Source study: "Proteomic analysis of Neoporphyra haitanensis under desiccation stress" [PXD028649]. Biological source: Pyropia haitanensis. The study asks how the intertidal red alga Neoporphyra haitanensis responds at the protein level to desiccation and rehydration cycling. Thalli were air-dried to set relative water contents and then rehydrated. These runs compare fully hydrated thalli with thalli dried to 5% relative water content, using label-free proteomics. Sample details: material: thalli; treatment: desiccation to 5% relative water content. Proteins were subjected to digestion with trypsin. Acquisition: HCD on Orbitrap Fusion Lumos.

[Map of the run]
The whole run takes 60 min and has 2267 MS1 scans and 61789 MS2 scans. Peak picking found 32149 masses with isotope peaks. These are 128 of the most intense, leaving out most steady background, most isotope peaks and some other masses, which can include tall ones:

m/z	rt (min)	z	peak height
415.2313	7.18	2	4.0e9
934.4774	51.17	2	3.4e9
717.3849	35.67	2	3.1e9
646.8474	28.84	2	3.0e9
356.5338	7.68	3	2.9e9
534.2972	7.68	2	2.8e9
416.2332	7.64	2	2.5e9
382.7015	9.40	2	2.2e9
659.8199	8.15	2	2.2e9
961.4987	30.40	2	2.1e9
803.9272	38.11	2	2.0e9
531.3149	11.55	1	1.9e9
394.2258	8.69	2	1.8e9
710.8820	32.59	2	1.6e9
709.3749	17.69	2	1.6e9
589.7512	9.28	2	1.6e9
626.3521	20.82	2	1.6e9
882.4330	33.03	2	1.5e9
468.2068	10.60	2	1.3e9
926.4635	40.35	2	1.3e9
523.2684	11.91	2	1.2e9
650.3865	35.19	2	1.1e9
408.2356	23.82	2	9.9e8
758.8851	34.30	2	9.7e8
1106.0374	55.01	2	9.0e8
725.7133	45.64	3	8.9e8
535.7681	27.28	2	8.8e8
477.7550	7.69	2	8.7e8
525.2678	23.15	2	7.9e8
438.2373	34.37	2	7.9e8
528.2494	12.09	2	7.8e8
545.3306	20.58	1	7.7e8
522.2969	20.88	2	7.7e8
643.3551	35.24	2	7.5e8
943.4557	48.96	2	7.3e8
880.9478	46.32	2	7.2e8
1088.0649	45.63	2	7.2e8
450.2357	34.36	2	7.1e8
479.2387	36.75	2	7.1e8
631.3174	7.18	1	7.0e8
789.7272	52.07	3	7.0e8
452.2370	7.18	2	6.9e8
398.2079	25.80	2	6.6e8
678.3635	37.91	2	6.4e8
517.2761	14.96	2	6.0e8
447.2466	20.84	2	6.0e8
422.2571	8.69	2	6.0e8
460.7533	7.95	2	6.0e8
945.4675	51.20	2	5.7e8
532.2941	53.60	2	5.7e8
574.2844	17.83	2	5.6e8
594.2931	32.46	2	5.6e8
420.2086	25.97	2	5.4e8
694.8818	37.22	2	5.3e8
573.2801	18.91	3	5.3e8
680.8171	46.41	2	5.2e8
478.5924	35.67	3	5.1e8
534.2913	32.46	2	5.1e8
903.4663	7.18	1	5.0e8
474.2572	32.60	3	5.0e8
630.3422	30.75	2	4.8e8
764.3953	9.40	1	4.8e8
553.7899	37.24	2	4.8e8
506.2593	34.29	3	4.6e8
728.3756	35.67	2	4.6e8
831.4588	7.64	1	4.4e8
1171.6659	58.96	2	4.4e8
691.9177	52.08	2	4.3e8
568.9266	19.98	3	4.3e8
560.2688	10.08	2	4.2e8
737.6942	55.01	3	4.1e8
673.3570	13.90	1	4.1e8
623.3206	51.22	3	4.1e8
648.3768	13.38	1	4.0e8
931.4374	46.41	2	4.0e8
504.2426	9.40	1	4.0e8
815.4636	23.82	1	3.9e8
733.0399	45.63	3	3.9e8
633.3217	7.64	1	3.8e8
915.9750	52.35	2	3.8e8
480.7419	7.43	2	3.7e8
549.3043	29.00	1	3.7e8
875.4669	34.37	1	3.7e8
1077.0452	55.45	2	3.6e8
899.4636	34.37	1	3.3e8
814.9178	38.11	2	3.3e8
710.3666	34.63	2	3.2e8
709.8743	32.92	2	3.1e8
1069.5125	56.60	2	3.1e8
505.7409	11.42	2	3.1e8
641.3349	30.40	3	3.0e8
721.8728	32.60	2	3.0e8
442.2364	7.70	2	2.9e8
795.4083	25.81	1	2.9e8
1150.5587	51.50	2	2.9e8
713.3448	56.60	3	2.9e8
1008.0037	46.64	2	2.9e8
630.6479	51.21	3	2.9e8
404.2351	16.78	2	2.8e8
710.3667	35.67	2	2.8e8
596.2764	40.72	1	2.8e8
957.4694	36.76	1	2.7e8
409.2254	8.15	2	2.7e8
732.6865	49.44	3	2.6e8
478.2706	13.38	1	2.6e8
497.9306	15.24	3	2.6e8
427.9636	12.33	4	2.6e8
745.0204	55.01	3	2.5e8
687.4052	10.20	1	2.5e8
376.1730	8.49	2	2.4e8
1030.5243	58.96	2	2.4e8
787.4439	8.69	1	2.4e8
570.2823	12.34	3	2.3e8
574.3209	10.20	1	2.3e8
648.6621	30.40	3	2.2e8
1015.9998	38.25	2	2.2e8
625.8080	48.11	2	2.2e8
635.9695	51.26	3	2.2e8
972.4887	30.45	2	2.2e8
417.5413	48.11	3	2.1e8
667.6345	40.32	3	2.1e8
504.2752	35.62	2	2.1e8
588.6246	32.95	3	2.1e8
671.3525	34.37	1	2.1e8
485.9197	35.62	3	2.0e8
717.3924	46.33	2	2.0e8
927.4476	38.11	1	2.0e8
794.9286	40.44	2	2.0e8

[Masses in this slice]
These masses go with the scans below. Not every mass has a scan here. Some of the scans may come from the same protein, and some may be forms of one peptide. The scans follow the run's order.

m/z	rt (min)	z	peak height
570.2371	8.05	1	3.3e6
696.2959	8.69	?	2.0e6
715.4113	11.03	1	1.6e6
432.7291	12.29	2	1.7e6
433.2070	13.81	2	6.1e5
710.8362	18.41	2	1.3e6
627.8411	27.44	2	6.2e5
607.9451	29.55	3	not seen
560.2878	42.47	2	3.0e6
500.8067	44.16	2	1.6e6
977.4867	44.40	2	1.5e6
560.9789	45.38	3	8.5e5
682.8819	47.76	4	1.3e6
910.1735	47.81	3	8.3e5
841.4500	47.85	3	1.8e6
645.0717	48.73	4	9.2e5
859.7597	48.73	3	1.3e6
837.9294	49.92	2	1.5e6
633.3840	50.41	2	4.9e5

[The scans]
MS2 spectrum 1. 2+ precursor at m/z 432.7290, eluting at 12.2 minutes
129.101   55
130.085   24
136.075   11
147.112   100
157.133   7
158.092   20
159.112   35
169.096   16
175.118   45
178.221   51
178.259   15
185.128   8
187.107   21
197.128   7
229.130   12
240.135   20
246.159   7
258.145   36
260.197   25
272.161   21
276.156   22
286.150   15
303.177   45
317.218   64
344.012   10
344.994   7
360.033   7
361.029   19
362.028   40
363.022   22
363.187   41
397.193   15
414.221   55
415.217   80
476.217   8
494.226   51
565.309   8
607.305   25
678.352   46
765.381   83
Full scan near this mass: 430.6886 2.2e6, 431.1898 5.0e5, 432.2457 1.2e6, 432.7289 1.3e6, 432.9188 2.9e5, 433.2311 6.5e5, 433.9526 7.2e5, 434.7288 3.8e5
Fragment annotation:
- 147.112: y1 +K
- 276.156: y2 +E
- 363.187: y3 +S
- 494.226: y4 +M
- 607.305: y5 +I
- 678.352: y6 +A
- 765.381: y7 +S
- 187.107: b2 +VS
- 258.145: b3 +A
- 129.101: y1-H2O
- 130.085: y1-NH3
- 476.217: y4-H2O
- 169.096: b2-H2O
- 240.135: b3-H2O
- 159.112: a2
- 157.133: int AI-CO
- 185.128: int AI
- 272.161: int SAI
Best candidate: VSAIMSEK (99%)

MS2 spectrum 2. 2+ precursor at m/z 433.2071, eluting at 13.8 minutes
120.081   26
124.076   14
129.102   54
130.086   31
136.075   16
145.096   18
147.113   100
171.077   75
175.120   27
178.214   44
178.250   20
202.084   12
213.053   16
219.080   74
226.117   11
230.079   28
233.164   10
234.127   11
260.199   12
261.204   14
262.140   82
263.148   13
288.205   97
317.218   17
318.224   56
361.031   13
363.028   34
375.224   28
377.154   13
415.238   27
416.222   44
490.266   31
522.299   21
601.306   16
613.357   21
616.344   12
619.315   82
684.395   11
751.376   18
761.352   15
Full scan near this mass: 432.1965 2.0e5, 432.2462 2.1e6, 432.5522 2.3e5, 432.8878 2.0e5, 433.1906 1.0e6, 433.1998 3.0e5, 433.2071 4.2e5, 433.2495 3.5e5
Fragment annotation:
- 147.113: y1 +K
- 262.140: y2 +D
- 375.224: y3 +I
- 522.299: y4 +F
- 751.376: y6 +DN
- 230.079: b2 +ND
- 129.102: y1-H2O
- 130.086: y1-NH3
- 619.315: y5-NH3
- 213.053: b2-NH3
- 202.084: a2
- 120.081: imm F
Best candidate: NDNFIDK (90%)

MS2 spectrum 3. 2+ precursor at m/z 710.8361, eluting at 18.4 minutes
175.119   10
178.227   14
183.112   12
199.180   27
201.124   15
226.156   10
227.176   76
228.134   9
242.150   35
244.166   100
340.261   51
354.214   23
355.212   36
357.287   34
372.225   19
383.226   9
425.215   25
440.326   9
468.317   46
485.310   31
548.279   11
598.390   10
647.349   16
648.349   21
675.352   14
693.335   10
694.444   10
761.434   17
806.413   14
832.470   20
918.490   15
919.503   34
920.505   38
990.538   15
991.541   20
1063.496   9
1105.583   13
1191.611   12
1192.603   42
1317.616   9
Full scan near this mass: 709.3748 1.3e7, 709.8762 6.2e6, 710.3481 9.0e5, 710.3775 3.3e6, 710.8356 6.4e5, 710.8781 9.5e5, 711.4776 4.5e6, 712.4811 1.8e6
Fragment annotation:
- 806.413: y7
- 1063.496: y9 +EQ
- 201.124: a2
Best candidate: EVEEQMDAIQTK (60%)

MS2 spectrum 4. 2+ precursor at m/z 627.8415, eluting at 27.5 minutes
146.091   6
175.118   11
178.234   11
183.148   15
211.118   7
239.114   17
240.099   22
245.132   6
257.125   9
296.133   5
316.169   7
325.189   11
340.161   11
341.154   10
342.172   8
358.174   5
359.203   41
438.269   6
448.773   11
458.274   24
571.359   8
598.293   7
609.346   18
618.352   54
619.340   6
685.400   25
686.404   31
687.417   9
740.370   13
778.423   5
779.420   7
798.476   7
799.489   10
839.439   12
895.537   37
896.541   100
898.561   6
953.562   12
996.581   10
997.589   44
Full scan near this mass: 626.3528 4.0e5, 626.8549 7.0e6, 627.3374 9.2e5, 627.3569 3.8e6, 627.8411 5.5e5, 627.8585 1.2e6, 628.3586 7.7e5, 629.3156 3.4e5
Fragment annotation:
- 175.118: y1 +R
- 598.293: y5
- 740.370: y7 +AA
- 839.439: y8 +V
- 245.132: b2 +LM
- 316.169: b3 +A
Best candidate: LMAVVAAPNPDR at M+1 (80%)

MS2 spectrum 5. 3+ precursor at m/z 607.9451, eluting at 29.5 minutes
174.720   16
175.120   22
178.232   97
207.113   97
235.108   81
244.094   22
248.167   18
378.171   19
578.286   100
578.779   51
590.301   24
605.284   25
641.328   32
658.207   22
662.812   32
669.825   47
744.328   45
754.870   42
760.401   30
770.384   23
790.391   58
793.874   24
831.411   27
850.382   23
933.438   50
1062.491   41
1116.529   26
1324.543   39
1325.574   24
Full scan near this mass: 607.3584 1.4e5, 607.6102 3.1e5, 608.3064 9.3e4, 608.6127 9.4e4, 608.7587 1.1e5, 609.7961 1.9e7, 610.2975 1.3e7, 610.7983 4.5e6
Fragment annotation:
- 641.328: y6
- 770.384: y7 +E
- 933.438: y8 +Y
- 1062.491: y9 +E
- 605.284: y10 2+ +F
- 744.328: y12 2+ +YD
- 793.874: y13 2+ +V
- 235.108: b2 +YA
- 207.113: a2
- 378.171: int VYD
Best candidate: YAVYDFEYEHQGATK at M+1 (99%)

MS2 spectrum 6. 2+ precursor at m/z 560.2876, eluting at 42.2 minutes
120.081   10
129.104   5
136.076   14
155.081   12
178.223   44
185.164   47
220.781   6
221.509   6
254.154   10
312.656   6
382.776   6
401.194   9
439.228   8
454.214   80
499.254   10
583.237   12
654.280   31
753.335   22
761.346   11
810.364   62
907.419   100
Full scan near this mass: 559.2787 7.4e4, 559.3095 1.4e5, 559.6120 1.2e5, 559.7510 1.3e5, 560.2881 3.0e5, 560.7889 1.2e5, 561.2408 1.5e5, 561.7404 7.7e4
Fragment annotation:
- 583.237: y5
- 654.280: y6 +A
- 810.364: y8 +GV
- 907.419: y9 +P
- 185.164: a2
- 155.081: int PG
Best candidate: VLPGVAALDDQ with a sodium ion in place of a proton (+21.982 Da); the site is not settled (90%)

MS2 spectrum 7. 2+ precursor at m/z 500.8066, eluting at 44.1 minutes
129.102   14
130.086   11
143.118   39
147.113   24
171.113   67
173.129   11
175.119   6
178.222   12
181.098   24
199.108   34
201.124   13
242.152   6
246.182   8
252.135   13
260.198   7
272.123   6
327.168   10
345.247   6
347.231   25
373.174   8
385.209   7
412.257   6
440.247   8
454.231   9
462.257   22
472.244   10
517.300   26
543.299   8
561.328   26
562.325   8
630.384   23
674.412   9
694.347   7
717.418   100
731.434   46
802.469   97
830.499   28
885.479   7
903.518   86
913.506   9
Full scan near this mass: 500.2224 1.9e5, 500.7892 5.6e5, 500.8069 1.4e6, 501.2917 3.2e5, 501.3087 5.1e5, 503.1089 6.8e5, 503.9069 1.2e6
Fragment annotation:
- 147.113: y1 +K
- 246.182: y2 +V
- 345.247: y3 +V
- 517.300: y5 +GD
- 630.384: y6 +I
- 717.418: y7 +S
- 830.499: y8 +I
- 171.113: b2 +GL
- 129.102: y1-H2O
- 130.086: y1-NH3
- 143.118: a2
- 272.123: int GDV
- 373.174: int SIGD
- 385.209: int IGDV
Best candidate: GLISIGDVVK (98%)

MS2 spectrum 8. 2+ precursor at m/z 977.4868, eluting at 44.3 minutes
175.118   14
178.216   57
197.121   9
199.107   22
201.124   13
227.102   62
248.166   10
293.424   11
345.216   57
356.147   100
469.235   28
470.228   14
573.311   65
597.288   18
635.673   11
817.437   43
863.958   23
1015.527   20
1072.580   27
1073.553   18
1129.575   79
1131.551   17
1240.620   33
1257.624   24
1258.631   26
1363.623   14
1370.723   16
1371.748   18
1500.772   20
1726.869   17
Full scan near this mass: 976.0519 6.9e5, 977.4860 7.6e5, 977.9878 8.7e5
Fragment annotation:
- 248.166: y2 +TK
- 345.216: y3 +P
- 573.311: y5 +PM
- 817.437: y7 +PF
- 1015.527: y9 +PT
- 1129.575: y11 +GG
- 1257.624: y12 +Q
- 1370.723: y13 +L
- 1240.620: y12-NH3
- 201.124: a2
- 356.147: int PEE
- 469.235: int PEEL
- 597.288: int PEELQ
- 1258.631: y12 isotope
Best candidate: EVPEELQGGPTPFPMPTK (90%)

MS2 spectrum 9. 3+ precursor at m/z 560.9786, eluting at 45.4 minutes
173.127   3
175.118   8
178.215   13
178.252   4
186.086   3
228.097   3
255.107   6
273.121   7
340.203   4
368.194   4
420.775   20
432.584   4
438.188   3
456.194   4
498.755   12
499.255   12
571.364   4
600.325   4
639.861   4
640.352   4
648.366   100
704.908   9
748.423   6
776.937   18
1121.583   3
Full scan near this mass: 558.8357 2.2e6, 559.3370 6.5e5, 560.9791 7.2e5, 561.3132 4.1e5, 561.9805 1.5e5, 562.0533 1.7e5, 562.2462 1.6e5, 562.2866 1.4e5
Fragment annotation:
- 175.118: y1 +R
- 571.364: y5
- 420.775: y7 2+ +LR
- 648.366: y11 2+
- 704.908: y12 2+ +I
- 748.423: y13 2+ +S
- 776.937: y14 2+ +G
- 186.086: b3 +GAG
- 273.121: b4 +S
- 639.861: y11-NH3 2+
- 255.107: b4-H2O
- 368.194: b5-H2O
Best candidate: GAGSIPGWDLRPVSLR (90%)

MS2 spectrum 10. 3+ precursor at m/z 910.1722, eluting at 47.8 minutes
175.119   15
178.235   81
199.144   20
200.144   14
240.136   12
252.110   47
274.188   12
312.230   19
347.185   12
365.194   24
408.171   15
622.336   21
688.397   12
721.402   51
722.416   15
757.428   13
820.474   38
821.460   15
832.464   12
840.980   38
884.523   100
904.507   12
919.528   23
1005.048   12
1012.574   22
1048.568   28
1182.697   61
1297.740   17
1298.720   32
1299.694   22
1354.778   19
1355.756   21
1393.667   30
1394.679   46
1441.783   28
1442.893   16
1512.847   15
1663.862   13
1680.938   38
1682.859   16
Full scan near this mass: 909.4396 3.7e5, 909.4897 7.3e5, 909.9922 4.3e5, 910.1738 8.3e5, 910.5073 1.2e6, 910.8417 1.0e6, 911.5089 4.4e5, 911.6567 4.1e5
Fragment annotation:
- 175.119: y1 +R
- 688.397: y6
- 884.523: y8 +PV
- 1182.697: y11 +GLK
- 1297.740: y12 +N[+0.9840]
- 1354.778: y13 +G
- 1441.783: y14 +S
- 1512.847: y15 +A
- 1680.938: y17 +PA
- 840.980: y17 2+
- 252.110: b2 +HN
- 365.194: b3 +I
- 622.336: b6 +GSL
- 721.402: b7 +V
- 820.474: b8 +V
- 919.528: b9 +V
- 1048.568: b10 +E
- 832.464: y17-NH3 2+
- 347.185: b3-H2O
- 904.507: prec-NH3 3+
- 199.144: int VV
- 240.136: int PAA
- 312.230: int LVV
Best candidate: HNIGSLVVVEPAASGN[+0.9840]GLKPVGILTER (90%)

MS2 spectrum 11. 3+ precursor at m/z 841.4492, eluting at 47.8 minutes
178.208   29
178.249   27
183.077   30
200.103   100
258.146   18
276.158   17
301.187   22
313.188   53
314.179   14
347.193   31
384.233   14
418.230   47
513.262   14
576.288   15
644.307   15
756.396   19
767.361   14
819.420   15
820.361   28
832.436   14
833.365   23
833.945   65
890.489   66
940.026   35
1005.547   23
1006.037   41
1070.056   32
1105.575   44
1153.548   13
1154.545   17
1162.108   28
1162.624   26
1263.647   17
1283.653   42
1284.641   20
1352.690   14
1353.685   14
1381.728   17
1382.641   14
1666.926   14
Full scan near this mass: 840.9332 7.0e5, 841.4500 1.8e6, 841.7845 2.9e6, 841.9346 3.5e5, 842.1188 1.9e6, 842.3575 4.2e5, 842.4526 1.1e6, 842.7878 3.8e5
Fragment annotation:
- 276.158: y2 +EK
- 347.193: y3 +A
- 418.230: y4 +A
- 1283.653: y13
- 833.945: y17 2+
- 890.489: y18 2+ +I
- 940.026: y19 2+ +V
- 1005.547: y20 2+ +M
- 1070.056: y21 2+ +E
- 1105.575: y22 2+ +A
- 1162.108: y23 2+ +L
- 200.103: b2 +AQ
- 313.188: b3 +L
- 513.262: b5 +AE
- 644.307: b6 +M
- 258.146: y2-H2O
- 183.077: b2-NH3
Best candidate: AQLAEMVIGVARPPTAEEAAVAAEK (90%)

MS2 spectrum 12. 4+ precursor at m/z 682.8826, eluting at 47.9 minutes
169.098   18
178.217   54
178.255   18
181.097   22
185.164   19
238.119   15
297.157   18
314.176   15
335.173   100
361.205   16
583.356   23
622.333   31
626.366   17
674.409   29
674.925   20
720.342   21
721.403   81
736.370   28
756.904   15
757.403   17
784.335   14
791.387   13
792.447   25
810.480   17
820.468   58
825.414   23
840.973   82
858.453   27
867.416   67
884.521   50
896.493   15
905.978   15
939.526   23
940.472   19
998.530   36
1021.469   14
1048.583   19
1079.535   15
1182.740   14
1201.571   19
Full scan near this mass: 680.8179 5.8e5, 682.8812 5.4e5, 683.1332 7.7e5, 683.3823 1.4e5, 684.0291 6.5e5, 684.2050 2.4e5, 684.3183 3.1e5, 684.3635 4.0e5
The same neutral mass as scan 10, at another charge and at about the same time. Recurring here: scan 10's b6, b7, b8, b10, y8 and y17 2+.
Fragment annotation:
- 884.521: y8
- 1182.740: y11 +GLK
- 792.447: y16 2+
- 840.973: y17 2+ +P
- 622.333: b6
- 721.403: b7 +V
- 361.205: b7 2+
- 820.468: b8 +V
- 1048.583: b10 +VE
- 583.356: y11-NH3 2+
- 896.493: y18-H2O 2+
Best candidate: HNIGSLVVVEPAASGN[+0.9840]GLKPVGILTER (80%)

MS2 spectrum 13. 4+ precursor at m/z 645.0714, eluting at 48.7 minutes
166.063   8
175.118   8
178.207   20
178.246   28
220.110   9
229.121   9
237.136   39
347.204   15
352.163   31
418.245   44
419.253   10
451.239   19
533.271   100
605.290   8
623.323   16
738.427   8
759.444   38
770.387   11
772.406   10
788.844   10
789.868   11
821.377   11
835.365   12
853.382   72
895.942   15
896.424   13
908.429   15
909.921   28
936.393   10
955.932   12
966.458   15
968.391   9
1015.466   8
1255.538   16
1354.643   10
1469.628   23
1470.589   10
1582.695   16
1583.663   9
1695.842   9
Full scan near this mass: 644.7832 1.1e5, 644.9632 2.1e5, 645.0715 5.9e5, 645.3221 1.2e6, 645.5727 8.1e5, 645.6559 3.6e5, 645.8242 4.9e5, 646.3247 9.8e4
Fragment annotation:
- 175.118: y1 +R
- 347.204: y3 +TA
- 418.245: y4 +A
- 533.271: y5 +D
- 759.444: y7 +LL
- 237.136: b2 +VH
- 352.163: b3 +D
- 451.239: b4 +V
- 623.323: b6 +TA
- 770.387: b7 +F
- 788.844: b15 2+
- 853.382: b16 2+ +E
- 909.921: b17 2+ +I
- 966.458: b18 2+ +L
- 895.942: y17-NH3 2+
- 229.121: int LD
Best candidate: VHDVTAFLDDHPGGDEILLDATAR (99%)

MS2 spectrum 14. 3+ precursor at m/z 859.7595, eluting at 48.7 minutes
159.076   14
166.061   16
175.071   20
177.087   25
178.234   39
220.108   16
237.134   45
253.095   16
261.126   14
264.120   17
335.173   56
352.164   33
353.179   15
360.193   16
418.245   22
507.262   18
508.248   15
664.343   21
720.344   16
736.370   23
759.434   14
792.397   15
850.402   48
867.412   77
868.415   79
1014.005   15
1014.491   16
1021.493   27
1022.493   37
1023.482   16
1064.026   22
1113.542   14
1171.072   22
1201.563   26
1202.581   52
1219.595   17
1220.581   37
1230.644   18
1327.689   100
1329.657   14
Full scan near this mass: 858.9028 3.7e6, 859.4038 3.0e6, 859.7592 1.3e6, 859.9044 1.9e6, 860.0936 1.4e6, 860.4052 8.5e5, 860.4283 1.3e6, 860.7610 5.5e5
Same neutral mass as scan 13, in a different charge state and at about the same time. Recurring here: scan 13's b2, b3, y4 and y7.
Fragment annotation:
- 418.245: y4
- 759.434: y7 +LLD
- 1230.644: y12
- 1327.689: y13 +P
- 664.343: y13 2+
- 1064.026: y20 2+
- 1171.072: y22 2+ +DV
- 237.134: b2 +VH
- 352.164: b3 +D
- 1113.542: b10
- 1014.005: b19-H2O 2+
Best candidate: VHDVTAFLDDHPGGDEILLDATAR (90%)

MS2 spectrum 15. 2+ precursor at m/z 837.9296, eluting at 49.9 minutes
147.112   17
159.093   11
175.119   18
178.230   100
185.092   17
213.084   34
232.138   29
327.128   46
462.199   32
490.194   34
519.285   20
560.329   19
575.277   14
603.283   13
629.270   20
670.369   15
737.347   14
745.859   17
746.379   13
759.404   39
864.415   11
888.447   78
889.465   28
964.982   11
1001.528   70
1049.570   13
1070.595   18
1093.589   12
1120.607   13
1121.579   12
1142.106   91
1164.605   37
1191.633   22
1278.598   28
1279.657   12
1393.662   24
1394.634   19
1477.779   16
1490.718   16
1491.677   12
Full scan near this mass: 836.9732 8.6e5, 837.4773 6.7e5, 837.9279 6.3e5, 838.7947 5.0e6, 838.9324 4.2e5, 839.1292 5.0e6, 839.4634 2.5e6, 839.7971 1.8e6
Fragment annotation:
- 147.112: y1 +K
- 759.404: y6
- 888.447: y7 +E
- 1001.528: y8 +I
- 1164.605: y9 +Y
- 1393.662: y11 +DN
- 1490.718: y12 +P
- 745.859: y12 2+
- 737.347: y12-NH3 2+
- 327.128: int PDN
- 159.093: imm W
Best candidate: LAPDNYIEAQNWLK (99%)

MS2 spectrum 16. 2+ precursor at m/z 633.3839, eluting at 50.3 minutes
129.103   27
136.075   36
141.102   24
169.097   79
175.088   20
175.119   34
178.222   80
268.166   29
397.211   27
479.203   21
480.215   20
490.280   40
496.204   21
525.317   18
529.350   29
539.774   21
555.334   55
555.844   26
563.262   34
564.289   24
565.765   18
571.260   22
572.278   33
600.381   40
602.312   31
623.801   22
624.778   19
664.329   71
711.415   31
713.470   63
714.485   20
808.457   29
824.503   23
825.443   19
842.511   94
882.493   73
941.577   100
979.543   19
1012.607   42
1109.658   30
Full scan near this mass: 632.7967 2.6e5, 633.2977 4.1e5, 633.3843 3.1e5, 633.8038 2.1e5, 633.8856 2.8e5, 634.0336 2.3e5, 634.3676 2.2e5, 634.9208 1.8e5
Fragment annotation:
- 175.119: y1 +R
- 529.350: y5
- 600.381: y6 +A
- 713.470: y7 +L
- 842.511: y8 +E
- 941.577: y9 +V
- 1012.607: y10 +A
- 1109.658: y11 +P
- 555.334: y11 2+
- 808.457: b9
- 824.503: y8-H2O
- 129.103: a2
- 268.166: int VPA
- 397.211: int PAVE
Best candidate: GVPAVELAAVAIR (99%)

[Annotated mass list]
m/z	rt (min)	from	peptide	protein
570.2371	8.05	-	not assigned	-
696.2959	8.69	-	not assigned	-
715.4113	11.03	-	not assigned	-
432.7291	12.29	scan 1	VSAIMSEK	Uncharacterized protein (A0ACC3BKN2)
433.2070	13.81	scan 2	NDNFIDK	ycf3
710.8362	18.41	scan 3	EVEEQMDAIQTK (uncertain)	TUBB1, if the peptide is right
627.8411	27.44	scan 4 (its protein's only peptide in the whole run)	LMAVVAAPNPDR at M+1 (uncertain)	Uncharacterized protein (A0ACC3C060), if the peptide is right (rests on one peptide)
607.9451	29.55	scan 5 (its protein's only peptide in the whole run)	YAVYDFEYEHQGATK at M+1	Uncharacterized protein (A0ACC3BTF6) (rests on one peptide)
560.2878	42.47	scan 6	VLPGVAALDDQ + a sodium ion in place of a proton (+21.982 Da) (site open)	Phosphoglycerate kinase (B0M0U3)
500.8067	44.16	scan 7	GLISIGDVVK	Uncharacterized protein (A0ACC3BKN2)
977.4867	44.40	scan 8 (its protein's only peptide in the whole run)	EVPEELQGGPTPFPMPTK	Uncharacterized protein (A0ACC3CC93) (rests on one peptide)
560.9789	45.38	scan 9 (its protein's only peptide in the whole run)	GAGSIPGWDLRPVSLR	Uncharacterized protein (A0ACC3CJ79) (rests on one peptide)
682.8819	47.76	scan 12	HNIGSLVVVEPAASGN[+0.9840]GLKPVGILTER (uncertain)	Uncharacterized protein (A0ACC3BKN2), if the peptide is right
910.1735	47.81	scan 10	HNIGSLVVVEPAASGN[+0.9840]GLKPVGILTER	Uncharacterized protein (A0ACC3BKN2)
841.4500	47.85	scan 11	AQLAEMVIGVARPPTAEEAAVAAEK	Uncharacterized protein (A0ACC3CJH5)
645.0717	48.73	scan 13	VHDVTAFLDDHPGGDEILLDATAR	Uncharacterized protein (A0ACC3CJH5)
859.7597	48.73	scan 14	VHDVTAFLDDHPGGDEILLDATAR	Uncharacterized protein (A0ACC3CJH5)
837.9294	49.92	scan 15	LAPDNYIEAQNWLK	ycf3
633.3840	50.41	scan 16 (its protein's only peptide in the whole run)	GVPAVELAAVAIR	Uncharacterized protein (A0ACC3C2N5) (rests on one peptide)

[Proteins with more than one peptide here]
- Scans 1, 7 and 10: 3 peptides of Uncharacterized protein (I4F81_000665, A0ACC3BKN2, Pyropia yezoensis). These scans cover residues 131-157, 175-182 and 218-227 of its 248 residues. Scan 12 may belong here too.
- Scans 2 and 15: 2 peptides of Photosystem I assembly protein Ycf3 (ycf3, Q1XDM9, Pyropia yezoensis). These scans cover residues 7-13 and 149-162 of its 173 residues.
- Scans 11, 13 and 14: 2 peptides of Uncharacterized protein (I4F81_012731, A0ACC3CJH5, Pyropia yezoensis). These scans cover residues 32-55 and 72-96 of its 137 residues.